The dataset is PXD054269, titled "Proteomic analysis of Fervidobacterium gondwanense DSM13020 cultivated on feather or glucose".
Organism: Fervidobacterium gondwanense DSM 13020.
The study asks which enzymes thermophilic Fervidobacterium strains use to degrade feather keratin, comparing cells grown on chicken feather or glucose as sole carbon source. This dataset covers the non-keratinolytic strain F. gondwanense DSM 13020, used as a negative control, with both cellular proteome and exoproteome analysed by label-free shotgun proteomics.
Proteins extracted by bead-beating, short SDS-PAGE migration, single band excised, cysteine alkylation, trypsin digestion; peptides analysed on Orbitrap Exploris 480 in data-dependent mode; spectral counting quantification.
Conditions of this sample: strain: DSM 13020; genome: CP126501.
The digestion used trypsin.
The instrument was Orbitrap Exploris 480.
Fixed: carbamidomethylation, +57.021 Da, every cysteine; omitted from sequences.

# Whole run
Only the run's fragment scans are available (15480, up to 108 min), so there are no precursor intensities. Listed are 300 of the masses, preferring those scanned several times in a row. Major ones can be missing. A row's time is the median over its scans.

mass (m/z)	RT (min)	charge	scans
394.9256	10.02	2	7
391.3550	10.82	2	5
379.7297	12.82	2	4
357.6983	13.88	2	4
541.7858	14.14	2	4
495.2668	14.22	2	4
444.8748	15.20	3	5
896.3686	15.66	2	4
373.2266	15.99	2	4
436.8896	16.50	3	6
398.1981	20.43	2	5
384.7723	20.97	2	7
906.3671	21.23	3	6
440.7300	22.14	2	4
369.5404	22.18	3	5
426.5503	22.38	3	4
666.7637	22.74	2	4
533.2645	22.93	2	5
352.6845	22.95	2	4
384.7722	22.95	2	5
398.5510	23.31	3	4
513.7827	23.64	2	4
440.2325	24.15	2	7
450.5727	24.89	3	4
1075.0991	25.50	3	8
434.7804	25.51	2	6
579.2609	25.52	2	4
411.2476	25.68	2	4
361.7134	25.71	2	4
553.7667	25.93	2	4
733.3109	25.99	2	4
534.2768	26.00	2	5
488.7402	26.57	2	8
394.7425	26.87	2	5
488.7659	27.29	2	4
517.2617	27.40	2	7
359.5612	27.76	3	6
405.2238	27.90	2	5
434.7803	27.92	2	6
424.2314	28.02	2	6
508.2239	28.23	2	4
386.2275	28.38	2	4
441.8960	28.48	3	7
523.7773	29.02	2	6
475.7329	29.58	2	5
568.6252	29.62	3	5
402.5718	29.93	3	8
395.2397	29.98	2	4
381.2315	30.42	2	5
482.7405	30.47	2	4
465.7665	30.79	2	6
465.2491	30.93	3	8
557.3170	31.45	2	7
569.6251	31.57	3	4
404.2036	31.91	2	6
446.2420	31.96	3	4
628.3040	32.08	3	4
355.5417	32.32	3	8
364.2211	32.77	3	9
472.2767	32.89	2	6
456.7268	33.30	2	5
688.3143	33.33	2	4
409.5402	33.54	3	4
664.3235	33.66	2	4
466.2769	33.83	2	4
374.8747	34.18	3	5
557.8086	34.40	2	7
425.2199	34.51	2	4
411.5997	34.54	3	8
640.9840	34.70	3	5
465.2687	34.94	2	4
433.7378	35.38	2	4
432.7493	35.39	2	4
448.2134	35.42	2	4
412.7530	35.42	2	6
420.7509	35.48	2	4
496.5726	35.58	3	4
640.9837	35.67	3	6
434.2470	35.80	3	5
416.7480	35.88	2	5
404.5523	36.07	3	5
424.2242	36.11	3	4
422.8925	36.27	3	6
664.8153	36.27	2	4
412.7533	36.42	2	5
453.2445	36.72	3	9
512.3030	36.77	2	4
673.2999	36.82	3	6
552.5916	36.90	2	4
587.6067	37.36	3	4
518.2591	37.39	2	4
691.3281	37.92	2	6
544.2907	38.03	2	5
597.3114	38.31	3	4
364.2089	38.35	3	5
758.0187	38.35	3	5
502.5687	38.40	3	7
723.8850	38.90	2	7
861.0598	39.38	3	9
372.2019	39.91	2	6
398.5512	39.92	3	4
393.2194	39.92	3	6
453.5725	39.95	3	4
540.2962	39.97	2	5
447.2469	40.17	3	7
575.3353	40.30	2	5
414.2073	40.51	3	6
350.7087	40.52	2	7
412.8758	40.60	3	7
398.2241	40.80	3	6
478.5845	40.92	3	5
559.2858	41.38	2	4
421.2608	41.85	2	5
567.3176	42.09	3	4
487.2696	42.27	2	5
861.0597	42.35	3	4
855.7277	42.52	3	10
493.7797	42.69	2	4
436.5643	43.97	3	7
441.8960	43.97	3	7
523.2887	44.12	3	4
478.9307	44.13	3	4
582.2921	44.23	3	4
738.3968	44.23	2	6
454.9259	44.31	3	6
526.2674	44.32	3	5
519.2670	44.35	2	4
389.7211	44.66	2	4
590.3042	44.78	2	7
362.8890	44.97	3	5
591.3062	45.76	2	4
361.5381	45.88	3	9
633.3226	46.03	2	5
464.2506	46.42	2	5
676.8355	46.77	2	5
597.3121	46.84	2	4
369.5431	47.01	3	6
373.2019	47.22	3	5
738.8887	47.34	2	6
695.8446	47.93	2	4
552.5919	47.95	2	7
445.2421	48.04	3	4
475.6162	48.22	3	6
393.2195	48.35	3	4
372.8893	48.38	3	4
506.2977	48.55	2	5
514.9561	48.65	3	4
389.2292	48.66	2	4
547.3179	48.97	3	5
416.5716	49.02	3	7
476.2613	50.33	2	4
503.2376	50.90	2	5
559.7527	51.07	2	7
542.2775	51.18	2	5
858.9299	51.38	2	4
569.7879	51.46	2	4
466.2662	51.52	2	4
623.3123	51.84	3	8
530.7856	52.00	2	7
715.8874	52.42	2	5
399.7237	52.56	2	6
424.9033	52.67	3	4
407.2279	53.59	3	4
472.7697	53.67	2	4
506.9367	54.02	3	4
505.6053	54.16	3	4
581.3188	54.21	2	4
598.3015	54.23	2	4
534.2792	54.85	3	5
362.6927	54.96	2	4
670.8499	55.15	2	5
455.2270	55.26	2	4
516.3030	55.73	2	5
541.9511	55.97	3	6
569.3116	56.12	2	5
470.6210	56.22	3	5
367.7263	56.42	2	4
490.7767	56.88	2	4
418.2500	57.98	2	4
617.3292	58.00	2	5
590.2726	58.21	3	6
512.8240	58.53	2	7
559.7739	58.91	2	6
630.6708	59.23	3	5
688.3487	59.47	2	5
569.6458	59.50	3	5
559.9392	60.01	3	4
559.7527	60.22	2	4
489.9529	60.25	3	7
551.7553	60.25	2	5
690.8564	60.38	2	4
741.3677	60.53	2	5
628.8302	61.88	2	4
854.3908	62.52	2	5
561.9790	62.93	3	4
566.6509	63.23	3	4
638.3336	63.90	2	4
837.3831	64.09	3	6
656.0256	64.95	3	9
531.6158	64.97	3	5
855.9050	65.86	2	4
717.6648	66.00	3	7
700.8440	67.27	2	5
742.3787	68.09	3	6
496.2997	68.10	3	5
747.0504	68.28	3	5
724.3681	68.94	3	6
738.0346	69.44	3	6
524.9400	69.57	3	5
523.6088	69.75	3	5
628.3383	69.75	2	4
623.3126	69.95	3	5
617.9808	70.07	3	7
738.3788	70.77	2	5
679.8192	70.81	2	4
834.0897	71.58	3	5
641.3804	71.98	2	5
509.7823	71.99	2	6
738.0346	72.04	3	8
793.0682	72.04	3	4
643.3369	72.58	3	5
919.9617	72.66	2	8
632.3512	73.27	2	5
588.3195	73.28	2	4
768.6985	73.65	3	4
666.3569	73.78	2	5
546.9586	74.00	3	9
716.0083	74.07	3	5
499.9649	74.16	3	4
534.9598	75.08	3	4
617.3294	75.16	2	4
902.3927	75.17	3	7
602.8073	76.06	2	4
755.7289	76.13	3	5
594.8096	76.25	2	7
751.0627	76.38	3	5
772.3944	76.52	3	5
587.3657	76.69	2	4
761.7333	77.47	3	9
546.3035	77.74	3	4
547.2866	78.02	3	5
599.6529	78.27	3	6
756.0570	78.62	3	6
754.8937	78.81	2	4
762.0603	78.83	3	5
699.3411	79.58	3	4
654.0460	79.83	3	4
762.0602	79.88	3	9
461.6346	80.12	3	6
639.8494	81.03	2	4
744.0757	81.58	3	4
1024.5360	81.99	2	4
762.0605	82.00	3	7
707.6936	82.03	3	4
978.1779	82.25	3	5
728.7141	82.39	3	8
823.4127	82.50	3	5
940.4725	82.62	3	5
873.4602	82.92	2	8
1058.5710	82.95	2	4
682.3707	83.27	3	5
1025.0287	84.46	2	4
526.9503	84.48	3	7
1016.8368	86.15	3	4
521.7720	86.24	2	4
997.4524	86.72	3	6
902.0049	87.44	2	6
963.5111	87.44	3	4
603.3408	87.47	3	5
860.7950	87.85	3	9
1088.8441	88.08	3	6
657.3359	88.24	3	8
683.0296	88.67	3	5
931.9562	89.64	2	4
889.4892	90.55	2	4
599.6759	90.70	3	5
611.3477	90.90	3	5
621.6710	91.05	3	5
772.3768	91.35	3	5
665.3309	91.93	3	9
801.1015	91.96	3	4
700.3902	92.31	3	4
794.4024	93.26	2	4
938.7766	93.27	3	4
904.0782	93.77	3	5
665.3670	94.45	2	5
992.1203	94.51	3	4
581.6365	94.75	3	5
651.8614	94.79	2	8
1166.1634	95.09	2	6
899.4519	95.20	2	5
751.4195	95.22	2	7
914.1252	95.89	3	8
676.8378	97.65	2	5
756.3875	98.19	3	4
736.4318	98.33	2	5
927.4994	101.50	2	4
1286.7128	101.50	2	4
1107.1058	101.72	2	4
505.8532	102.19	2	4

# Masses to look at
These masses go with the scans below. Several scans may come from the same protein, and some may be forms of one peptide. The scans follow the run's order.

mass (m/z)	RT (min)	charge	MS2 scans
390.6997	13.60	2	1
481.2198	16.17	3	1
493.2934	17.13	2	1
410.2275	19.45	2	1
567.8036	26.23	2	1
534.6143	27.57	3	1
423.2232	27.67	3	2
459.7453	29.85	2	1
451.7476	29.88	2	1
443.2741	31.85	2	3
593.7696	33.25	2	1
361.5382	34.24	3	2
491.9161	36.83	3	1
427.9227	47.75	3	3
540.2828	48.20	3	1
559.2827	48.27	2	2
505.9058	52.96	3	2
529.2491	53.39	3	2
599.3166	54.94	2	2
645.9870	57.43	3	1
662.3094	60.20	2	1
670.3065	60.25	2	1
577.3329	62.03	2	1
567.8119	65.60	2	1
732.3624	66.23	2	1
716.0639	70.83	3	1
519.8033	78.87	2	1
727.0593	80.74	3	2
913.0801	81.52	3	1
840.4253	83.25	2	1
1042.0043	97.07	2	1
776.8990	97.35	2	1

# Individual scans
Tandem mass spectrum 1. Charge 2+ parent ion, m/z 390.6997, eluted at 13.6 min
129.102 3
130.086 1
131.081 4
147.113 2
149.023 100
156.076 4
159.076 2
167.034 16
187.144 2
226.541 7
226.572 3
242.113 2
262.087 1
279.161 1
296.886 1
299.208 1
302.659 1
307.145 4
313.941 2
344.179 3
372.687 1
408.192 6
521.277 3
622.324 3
Fragment ions: 147.113 (y1 +K) | 307.145 (y2 +C) | 408.192 (y3 +T) | 521.277 (y4 +L) | 622.324 (y5 +T) | 159.076 (b2 +GT) | 129.102 (y1-H2O) | 130.086 (y1-NH3) | 302.659 (y5-H2O 2+) | 242.113 (b3-H2O) | 131.081 (a2)
Call: GTTLTCK
Estimated probability: 0.99
Also possible: none

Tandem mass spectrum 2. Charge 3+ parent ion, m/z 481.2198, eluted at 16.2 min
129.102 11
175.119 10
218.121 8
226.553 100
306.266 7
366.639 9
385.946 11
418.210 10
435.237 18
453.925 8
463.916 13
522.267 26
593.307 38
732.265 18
Fragment ions: 175.119 (y1 +R) | 435.237 (y3 +PY) | 218.121 (y3 2+) | 522.267 (y4 +S) | 593.307 (y5 +A) | 418.210 (y3-NH3) | 732.265 (b7-H2O) | 366.639 (b7-H2O 2+)
Call: DHHDTGSVASPYR
Estimated probability: 0.90
Also possible: none

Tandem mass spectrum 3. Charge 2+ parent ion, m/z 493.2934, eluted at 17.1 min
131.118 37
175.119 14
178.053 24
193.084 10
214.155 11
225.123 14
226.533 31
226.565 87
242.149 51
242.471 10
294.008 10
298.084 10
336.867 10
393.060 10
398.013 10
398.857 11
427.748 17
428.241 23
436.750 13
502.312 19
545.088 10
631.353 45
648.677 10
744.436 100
Fragment ions: 175.119 (y1 +R) | 502.312 (y4 +AQK) | 631.353 (y5 +E) | 744.436 (y6 +L) | 436.750 (y7 2+ +Q) | 242.149 (b2 +LQ) | 427.748 (y7-H2O 2+) | 428.241 (y7-NH3 2+) | 225.123 (b2-NH3) | 214.155 (a2)
Call: LQLEAQKR
Estimated probability: 0.99
Also possible: none

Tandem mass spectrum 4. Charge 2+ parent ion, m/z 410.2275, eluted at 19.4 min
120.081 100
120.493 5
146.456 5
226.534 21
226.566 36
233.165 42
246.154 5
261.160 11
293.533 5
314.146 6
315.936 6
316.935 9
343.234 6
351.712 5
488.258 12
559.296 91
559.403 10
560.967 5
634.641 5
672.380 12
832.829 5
Fragment ions: 246.154 (y2 +AR) | 488.258 (y4 +NQ) | 559.296 (y5 +A) | 672.380 (y6 +L) | 261.160 (b2 +FL) | 233.165 (a2) | 314.146 (internal-ANQ) | 120.081 (imm(F))
Call: FLANQAR
Estimated probability: 0.98
Also possible: none

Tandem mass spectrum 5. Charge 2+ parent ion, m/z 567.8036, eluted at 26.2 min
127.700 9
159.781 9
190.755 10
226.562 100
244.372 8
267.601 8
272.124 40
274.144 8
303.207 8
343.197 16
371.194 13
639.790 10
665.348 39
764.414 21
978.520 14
Fragment ions: 665.348 (y7) | 764.414 (y8 +V) | 978.520 (y10 +DV) | 272.124 (b3 +VGD) | 371.194 (b4 +V) | 343.197 (a4)
Call: VGDVVSVSGSTK
Estimated probability: 0.90
Also possible: none

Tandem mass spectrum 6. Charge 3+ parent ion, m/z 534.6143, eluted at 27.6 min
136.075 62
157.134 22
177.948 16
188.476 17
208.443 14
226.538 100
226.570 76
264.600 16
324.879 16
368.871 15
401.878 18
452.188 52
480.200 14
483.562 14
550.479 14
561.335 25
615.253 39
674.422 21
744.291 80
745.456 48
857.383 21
Fragment ions: 561.335 (y5) | 674.422 (y6 +I) | 745.456 (y7 +A) | 452.188 (b5) | 615.253 (b6 +Y) | 744.291 (b7 +E) | 857.383 (b8 +I) | 136.075 (imm(Y))
Call: HADAGYEIAINTAKK
Estimated probability: 0.90
Also possible: none

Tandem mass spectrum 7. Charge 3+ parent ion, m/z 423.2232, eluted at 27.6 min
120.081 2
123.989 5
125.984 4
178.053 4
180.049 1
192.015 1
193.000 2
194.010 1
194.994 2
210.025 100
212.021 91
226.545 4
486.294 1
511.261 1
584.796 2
Fragment ions: 511.261 (y8 2+) | 584.796 (y9 2+ +F) | 120.081 (imm(F))
Call: VFEYGNNIRR
Estimated probability: 0.60
Also possible: none

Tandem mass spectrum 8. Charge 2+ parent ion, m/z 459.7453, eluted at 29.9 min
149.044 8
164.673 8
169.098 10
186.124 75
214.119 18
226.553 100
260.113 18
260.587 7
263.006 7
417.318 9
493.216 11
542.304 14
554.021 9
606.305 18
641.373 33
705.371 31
Fragment ions: 493.216 (y4) | 606.305 (y5 +L) | 705.371 (y6 +V) | 214.119 (b2 +NV) | 542.304 (y5-CH4SO) | 641.373 (y6-CH4SO) | 186.124 (a2)
Call: NVVLM[+15.9949]NGR
Estimated probability: 0.90
Also possible: none

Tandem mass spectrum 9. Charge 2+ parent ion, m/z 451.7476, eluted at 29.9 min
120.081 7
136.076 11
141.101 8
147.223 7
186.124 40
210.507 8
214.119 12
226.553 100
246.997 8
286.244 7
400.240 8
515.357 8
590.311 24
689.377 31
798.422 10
Compared with scan 8, the neutral mass is about 16.00 Da lighter. The peaks in common include scan 8's b2. Moved by the same mass: scan 8's y5 to 590.311, y6 to 689.377.
Fragment ions: 590.311 (y5) | 689.377 (y6 +V) | 214.119 (b2 +NV) | 186.124 (a2)
Call: NVVLMNGR
Estimated probability: 0.90
Also possible: none

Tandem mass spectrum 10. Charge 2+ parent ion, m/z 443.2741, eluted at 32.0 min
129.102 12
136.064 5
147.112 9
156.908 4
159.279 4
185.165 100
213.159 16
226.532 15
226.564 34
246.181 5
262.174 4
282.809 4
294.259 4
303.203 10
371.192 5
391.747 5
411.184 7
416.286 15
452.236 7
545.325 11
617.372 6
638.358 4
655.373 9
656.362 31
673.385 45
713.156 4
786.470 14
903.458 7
Fragment ions: 147.112 (y1 +K) | 246.181 (y2 +V) | 303.203 (y3 +G) | 416.286 (y4 +L) | 545.325 (y5 +E) | 673.385 (y6 +Q) | 786.470 (y7 +I) | 213.159 (b2 +VI) | 129.102 (y1-H2O) | 655.373 (y6-H2O) | 656.362 (y6-NH3) | 185.165 (a2) | 371.192 (internal-IQE)
Call: VIQELGVK
Estimated probability: 0.99
Also possible: none

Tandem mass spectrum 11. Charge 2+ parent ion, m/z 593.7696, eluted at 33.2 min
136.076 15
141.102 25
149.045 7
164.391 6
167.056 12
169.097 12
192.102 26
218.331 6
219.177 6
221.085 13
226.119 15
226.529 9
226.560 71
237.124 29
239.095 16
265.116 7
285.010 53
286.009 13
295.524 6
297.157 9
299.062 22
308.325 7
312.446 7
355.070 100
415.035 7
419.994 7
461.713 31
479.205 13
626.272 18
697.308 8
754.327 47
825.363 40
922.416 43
Fragment ions: 479.205 (y4) | 626.272 (y5 +F) | 697.308 (y6 +A) | 754.327 (y7 +G) | 825.363 (y8 +A) | 922.416 (y9 +P) | 461.713 (y9 2+) | 265.116 (b2 +YT) | 237.124 (a2) | 226.119 (internal-PAG) | 297.157 (internal-PAGA) | 136.076 (imm(Y))
Call: YTPAGAFGSCR
Estimated probability: 0.99
Also possible: none

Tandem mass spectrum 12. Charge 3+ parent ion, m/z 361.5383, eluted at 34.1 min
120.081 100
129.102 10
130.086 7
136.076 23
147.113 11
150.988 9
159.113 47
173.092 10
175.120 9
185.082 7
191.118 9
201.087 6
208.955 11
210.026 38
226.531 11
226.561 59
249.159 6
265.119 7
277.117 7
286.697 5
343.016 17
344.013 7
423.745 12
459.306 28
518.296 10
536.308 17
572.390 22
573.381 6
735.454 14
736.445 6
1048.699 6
Fragment ions: 175.120 (y1 +R) | 459.306 (y4 +GVK) | 572.390 (y5 +L) | 286.697 (y5 2+) | 735.454 (y6 +Y) | 423.745 (y7-H2O 2+) | 191.118 (a2) | 173.092 (internal-AE-CO) | 201.087 (internal-AE) | 120.081 (imm(F)) | 136.076 (imm(Y))
Call: FAEYLGVKR
Estimated probability: 0.98
Also possible: none

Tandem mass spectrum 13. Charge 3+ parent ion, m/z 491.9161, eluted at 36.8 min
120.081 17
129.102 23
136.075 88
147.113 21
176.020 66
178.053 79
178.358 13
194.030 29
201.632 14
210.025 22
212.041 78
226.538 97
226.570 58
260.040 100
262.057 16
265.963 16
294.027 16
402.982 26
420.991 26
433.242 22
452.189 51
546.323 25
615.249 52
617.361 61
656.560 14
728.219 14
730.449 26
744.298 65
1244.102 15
Relative to scan 6, the neutral mass is about 128.09 Da lighter. Recurring here: scan 6's b5, b6 and b7. Moved by the same mass: scan 6's y5 to 433.242 (y4 here), y6 to 546.323 (y5 here), y7 to 617.361 (y6 here).
Fragment ions: 147.113 (y1 +K) | 433.242 (y4 +NTA) | 546.323 (y5 +I) | 617.361 (y6 +A) | 730.449 (y7 +I) | 452.189 (b5) | 615.249 (b6 +Y) | 744.298 (b7 +E) | 129.102 (y1-H2O) | 136.075 (imm(Y))
Call: HADAGYEIAINTAK
Estimated probability: 0.99
Also possible: none

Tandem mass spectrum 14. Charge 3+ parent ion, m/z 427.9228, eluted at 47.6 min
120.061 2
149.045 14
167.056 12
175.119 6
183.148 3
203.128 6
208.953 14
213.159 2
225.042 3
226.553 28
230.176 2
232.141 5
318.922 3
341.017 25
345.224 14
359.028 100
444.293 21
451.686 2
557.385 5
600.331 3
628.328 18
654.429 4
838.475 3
Fragment ions: 175.119 (y1 +R) | 232.141 (y2 +G) | 345.224 (y3 +I) | 444.293 (y4 +V) | 557.385 (y5 +I) | 654.429 (y6 +P) | 628.328 (b6) | 838.475 (b8 +PI)
Call: KGELEAPIVIGR
Estimated probability: 0.99
Also possible: none

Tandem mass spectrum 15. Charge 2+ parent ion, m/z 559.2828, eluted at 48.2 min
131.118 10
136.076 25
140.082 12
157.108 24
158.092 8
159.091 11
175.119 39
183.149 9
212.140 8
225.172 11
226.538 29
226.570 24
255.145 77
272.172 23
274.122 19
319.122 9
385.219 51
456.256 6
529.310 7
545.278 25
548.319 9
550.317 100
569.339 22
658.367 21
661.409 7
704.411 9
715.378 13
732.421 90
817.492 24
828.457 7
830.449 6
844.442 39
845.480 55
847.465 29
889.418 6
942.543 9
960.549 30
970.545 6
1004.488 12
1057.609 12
Fragment ions: 175.119 (y1 +R) | 545.278 (y5) | 658.367 (y6 +L) | 844.442 (y7 +W) | 274.122 (b2 +IC) | 157.108 (y1-H2O) | 158.092 (y1-NH3) | 159.091 (imm(W))
Call: ICWLGQGQR
Estimated probability: 0.99
Also possible: none

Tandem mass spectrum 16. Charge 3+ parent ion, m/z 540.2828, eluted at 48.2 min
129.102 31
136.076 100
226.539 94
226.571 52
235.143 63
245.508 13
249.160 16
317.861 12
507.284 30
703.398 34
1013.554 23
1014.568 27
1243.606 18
Fragment ions: 703.398 (y6) | 1013.554 (y9 +PNV) | 507.284 (y9 2+) | 1243.606 (y11 +DD) | 129.102 (y1-H2O) | 235.143 (a2) | 136.076 (imm(Y))
Call: VYLDDPNVGELEKK
Estimated probability: 0.60
Also possible: none

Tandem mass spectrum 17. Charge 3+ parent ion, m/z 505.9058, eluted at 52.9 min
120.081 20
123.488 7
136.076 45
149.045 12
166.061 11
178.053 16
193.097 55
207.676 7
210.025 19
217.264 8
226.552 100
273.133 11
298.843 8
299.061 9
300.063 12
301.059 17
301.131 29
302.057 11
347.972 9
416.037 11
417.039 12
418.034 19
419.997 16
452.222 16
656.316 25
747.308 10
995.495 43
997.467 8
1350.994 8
Fragment ions: 452.222 (y3 +NYR) | 656.316 (y5 +GF) | 995.495 (y8 +PEI) | 747.308 (b6) | 193.097 (a2) | 120.081 (imm(F)) | 136.076 (imm(Y))
Call: GYYHPEIGFNYR
Estimated probability: 0.90
Also possible: none

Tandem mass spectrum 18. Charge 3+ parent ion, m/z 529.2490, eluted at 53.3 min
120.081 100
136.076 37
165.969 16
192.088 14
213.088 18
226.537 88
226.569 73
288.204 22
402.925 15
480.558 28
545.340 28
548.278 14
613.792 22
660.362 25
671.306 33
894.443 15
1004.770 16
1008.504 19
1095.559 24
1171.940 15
Fragment ions: 288.204 (y2 +LR) | 545.340 (y4 +KE) | 660.362 (y5 +D) | 1008.504 (y8 +NAY) | 1095.559 (y9 +S) | 548.278 (y9 2+) | 613.792 (y10 2+ +M) | 671.306 (y11 2+ +D) | 213.088 (internal-PD) | 120.081 (imm(F)) | 136.076 (imm(Y))
Call: FPDMSNAYDKELR
Estimated probability: 0.99
Also possible: none

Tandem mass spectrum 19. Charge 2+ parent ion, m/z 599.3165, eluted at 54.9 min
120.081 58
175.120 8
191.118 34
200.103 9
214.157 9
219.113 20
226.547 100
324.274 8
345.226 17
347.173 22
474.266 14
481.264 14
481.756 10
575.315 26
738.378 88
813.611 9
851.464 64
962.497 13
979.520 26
Fragment ions: 175.120 (y1 +R) | 345.226 (y3 +GL) | 474.266 (y4 +E) | 575.315 (y5 +T) | 738.378 (y6 +Y) | 851.464 (y7 +I) | 979.520 (y8 +Q) | 219.113 (b2 +FA) | 347.173 (b3 +Q) | 962.497 (y8-NH3) | 481.264 (y8-H2O 2+) | 481.756 (y8-NH3 2+) | 191.118 (a2) | 200.103 (internal-AQ) | 120.081 (imm(F))
Call: FAQIYTEGLR
Estimated probability: 0.99
Also possible: none

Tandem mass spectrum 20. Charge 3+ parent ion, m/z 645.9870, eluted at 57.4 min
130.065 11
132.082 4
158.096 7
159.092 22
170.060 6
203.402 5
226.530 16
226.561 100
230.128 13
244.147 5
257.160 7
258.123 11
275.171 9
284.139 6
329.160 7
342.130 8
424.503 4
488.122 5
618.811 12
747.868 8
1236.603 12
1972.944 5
Fragment ions: 275.171 (y2 +QK) | 1236.603 (y10) | 618.811 (y10 2+) | 747.868 (y13 2+ +SGN) | 258.123 (b2 +WA) | 329.160 (b3 +A) | 257.160 (y2-H2O) | 230.128 (a2) | 342.130 (internal-PED) | 159.092 (imm(W))
Call: WAALSGNPEDIYKTDQK
Estimated probability: 0.90
Also possible: none

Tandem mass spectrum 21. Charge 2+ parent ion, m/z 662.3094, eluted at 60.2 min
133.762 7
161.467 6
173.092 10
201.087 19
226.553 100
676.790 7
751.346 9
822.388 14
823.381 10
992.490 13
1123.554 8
Fragment ions: 751.346 (y6) | 822.388 (y7 +A) | 992.490 (y9 +GL) | 201.087 (b2 +AE) | 173.092 (a2)
Call: AEMGLAMNEMVK
Estimated probability: 0.90
Also possible: none

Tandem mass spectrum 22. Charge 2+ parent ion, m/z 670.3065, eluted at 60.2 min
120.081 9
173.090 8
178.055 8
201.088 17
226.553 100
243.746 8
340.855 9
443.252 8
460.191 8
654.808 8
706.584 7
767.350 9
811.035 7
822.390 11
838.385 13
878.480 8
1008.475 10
Compared with scan 21, this peptide measures about 15.99 Da heavier. The peaks in common include that scan's b2. Shifted by that mass: scan 21's y6 to 767.350, y7 to 838.385, y9 to 1008.475.
Fragment ions: 767.350 (y6) | 838.385 (y7 +A) | 1008.475 (y9 +GL) | 201.088 (b2 +AE) | 173.090 (a2)
Call: AEMGLAMNEM[+15.9949]VK
Estimated probability: 0.55
Also possible: AEMGLAM[+15.9949]NEMVK 0.30
The site of the modification is ambiguous.

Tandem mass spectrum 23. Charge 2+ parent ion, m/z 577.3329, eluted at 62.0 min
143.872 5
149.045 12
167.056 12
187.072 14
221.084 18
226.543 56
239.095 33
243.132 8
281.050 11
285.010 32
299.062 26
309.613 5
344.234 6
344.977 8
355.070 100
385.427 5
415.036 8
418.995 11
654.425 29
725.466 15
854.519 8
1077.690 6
Fragment ions: 654.425 (y6) | 725.466 (y7 +A) | 854.519 (y8 +E) | 187.072 (b2 +GE)
Call: GELEAPIVIGR
Estimated probability: 0.90
Also possible: none

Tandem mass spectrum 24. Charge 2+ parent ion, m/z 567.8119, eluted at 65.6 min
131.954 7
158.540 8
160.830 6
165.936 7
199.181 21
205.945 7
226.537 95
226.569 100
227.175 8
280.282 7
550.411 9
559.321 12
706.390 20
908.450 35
Fragment ions: 559.321 (y5) | 706.390 (y6 +F) | 908.450 (y8 +SD) | 227.175 (b2 +IL) | 199.181 (a2)
Call: ILSDFPSLSR
Estimated probability: 0.90
Also possible: none

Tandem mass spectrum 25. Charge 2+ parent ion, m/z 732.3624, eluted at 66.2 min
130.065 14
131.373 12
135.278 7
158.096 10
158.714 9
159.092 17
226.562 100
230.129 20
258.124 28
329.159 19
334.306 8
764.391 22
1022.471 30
Against scan 20, this peptide measures about 472.23 Da lighter. Shared peaks include that scan's b2 and b3. Moved by the same mass: scan 20's y10 to 764.391 (y6 here).
Fragment ions: 764.391 (y6) | 1022.471 (y9 +SGN) | 258.124 (b2 +WA) | 329.159 (b3 +A) | 230.129 (a2) | 159.092 (imm(W))
Call: WAALSGNPEDIYK
Estimated probability: 0.90
Also possible: none

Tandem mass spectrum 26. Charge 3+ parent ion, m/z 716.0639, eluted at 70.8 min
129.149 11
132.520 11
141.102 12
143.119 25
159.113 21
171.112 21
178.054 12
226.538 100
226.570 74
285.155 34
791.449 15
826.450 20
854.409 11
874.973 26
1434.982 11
Fragment ions: 826.450 (y15 2+) | 874.973 (y16 2+ +P) | 171.112 (b2 +GL) | 285.155 (b3 +N) | 143.119 (a2)
Call: GLNLPASTLNTEKGIEYVVK
Estimated probability: 0.60
Also possible: none

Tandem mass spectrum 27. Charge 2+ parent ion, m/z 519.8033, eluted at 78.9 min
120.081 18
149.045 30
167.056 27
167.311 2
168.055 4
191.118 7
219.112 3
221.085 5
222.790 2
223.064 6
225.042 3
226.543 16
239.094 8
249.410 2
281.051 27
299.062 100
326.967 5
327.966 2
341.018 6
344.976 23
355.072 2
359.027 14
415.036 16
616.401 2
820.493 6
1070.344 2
Fragment ions: 616.401 (y6) | 820.493 (y8 +GF) | 219.112 (b2 +FA) | 191.118 (a2) | 120.081 (imm(F))
Call: FAGFVGSLLK
Estimated probability: 0.60
Also possible: none

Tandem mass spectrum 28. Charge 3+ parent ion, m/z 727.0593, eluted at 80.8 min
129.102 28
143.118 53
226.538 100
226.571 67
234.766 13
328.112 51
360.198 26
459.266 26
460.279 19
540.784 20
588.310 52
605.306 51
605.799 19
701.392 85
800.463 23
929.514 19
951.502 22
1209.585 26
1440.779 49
Fragment ions: 360.198 (y3 +ANR) | 459.266 (y4 +V) | 588.310 (y5 +E) | 701.392 (y6 +L) | 800.463 (y7 +V) | 929.514 (y8 +E) | 1440.779 (y13) | 143.118 (a2) | 328.112 (internal-PDD)
Call: AVPDDLKPLTAEEVLEVANR
Estimated probability: 0.90
Also possible: none

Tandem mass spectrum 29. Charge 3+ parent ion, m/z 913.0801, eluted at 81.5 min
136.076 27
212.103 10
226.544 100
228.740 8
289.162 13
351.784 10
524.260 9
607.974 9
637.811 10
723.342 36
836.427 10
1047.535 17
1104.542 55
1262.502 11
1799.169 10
Fragment ions: 289.162 (y2 +NR) | 723.342 (y6) | 836.427 (y7 +I) | 524.260 (y9 2+ +PN) | 1104.542 (y10 +G) | 212.103 (internal-PN) | 136.076 (imm(Y))
Call: YLCECIDSGYVSSVGPNIGTFENR
Estimated probability: 0.60
Also possible: none

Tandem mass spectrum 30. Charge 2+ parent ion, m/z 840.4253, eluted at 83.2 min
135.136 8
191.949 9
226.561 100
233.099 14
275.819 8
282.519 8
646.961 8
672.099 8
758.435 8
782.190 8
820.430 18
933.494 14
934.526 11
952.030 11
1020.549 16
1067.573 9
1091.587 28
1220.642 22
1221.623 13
Fragment ions: 820.430 (y7) | 1020.549 (y9 +SL) | 1091.587 (y10 +A) | 1220.642 (y11 +E) | 233.099 (b2 +MT)
Call: MTNLEASLGLAQFER
Estimated probability: 0.90
Also possible: none

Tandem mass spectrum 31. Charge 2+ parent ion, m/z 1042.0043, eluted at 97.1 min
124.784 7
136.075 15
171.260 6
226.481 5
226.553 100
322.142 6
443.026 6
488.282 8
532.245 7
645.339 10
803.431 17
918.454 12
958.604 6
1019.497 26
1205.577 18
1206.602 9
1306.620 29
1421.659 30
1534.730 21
Fragment ions: 488.282 (y4) | 803.431 (y7 +SLD) | 918.454 (y8 +D) | 1019.497 (y9 +T) | 1205.577 (y10 +W) | 1306.620 (y11 +T) | 1421.659 (y12 +D) | 1534.730 (y13 +L) | 532.245 (b5-NH3) | 136.075 (imm(Y))
Call: LNTGYLDTWTDSLDEAIR
Estimated probability: 0.90
Also possible: none

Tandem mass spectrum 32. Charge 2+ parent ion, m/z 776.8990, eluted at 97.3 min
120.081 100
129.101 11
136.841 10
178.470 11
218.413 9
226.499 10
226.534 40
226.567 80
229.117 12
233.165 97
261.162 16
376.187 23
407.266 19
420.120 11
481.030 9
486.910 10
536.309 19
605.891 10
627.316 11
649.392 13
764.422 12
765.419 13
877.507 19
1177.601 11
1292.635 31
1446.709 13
Fragment ions: 407.266 (y3 +FLK) | 536.309 (y4 +E) | 649.392 (y5 +I) | 764.422 (y6 +D) | 877.507 (y7 +L) | 1177.601 (y10 +AND) | 1292.635 (y11 +D) | 261.162 (b2 +FL) | 376.187 (b3 +D) | 129.101 (y1-H2O) | 233.165 (a2) | 229.117 (internal-LD) | 120.081 (imm(F))
Call: FLDANDLDIEFLK
Estimated probability: 0.99
Also possible: none

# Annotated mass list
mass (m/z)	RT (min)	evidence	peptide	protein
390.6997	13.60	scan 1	GTTLTCK	hutU
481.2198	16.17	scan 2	DHHDTGSVASPYR	hutU
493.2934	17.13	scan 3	LQLEAQKR	pfp
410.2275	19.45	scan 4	FLANQAR	Perosamine synthetase (A0A1M7RSJ3)
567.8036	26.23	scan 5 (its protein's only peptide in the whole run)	VGDVVSVSGSTK	Uncharacterized protein (A0A1M7RXT1) (rests on one peptide)
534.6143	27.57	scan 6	HADAGYEIAINTAKK	hutU
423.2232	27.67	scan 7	VFEYGNNIRR (uncertain)	hutU, if the peptide is right
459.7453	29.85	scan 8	NVVLM[+15.9949]NGR	Purine nucleoside phosphorylase (A0A1M7S540)
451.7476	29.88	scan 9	NVVLMNGR	Purine nucleoside phosphorylase (A0A1M7S540)
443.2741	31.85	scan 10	VIQELGVK	Purine nucleoside phosphorylase (A0A1M7S540)
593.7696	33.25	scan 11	YTPAGAFGSCR	pfp
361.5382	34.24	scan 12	FAEYLGVKR	Perosamine synthetase (A0A1M7RSJ3)
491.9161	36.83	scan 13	HADAGYEIAINTAK	hutU
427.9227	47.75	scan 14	KGELEAPIVIGR	hutU
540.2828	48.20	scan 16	VYLDDPNVGELEKK (uncertain)	Perosamine synthetase (A0A1M7RSJ3), if the peptide is right
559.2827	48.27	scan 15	ICWLGQGQR	hutU
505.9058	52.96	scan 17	GYYHPEIGFNYR	Perosamine synthetase (A0A1M7RSJ3)
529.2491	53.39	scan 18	FPDMSNAYDKELR	Purine nucleoside phosphorylase (A0A1M7S540)
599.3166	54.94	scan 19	FAQIYTEGLR	Perosamine synthetase (A0A1M7RSJ3)
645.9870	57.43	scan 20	WAALSGNPEDIYKTDQK	hutU
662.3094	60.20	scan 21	AEMGLAMNEMVK	hutU
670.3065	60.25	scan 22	AEMGLAMNEM[+15.9949]VK (site uncertain)	hutU
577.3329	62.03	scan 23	GELEAPIVIGR	hutU
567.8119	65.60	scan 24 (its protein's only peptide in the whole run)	ILSDFPSLSR	Cysteine desulfurase (A0A1M7SRQ8) (rests on one peptide)
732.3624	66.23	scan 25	WAALSGNPEDIYK	hutU
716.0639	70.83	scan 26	GLNLPASTLNTEKGIEYVVK (uncertain)	Perosamine synthetase (A0A1M7RSJ3), if the peptide is right
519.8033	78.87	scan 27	FAGFVGSLLK (uncertain)	EDD domain protein, DegV family (A0A1M7S4I0), if the peptide is right
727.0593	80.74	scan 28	AVPDDLKPLTAEEVLEVANR	Purine nucleoside phosphorylase (A0A1M7S540)
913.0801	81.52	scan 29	YLCECIDSGYVSSVGPNIGTFENR (uncertain)	Perosamine synthetase (A0A1M7RSJ3), if the peptide is right
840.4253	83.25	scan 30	MTNLEASLGLAQFER	Perosamine synthetase (A0A1M7RSJ3)
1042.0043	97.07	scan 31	LNTGYLDTWTDSLDEAIR	hutU
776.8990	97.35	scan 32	FLDANDLDIEFLK	pfp

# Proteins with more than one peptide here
- Scans 1, 2, 6, 13, 14, 15, 20, 21, 22, 23, 25 and 31: 11 peptides of Urocanate hydratase (hutU, A0A1M7T6I4). These scans cover residues 10-16, 200-217, 356-372, 403-448 and 526-540 of its 550 residues. Scan 7 may belong here too.
- Scans 3, 11 and 32: 3 peptides of Pyrophosphate--fructose 6-phosphate 1-phosphotransferase (pfp, A0A1M7T957). These scans cover residues 48-71 and 110-117 of its 392 residues.
- Scans 4, 12, 17, 19 and 30: 5 peptides of Perosamine synthetase (SAMN02745226_00109, A0A1M7RSJ3). These scans cover residues 42-50, 206-212, 217-243 and 254-263 of its 364 residues. Scans 16, 26 and 29 may belong here too.
- Scans 8, 9, 10, 18 and 28: 4 peptides of Purine nucleoside phosphorylase (SAMN02745226_00481, A0A1M7S540). These scans cover residues 79-86, 104-111, 158-170 and 242-261 of its 277 residues.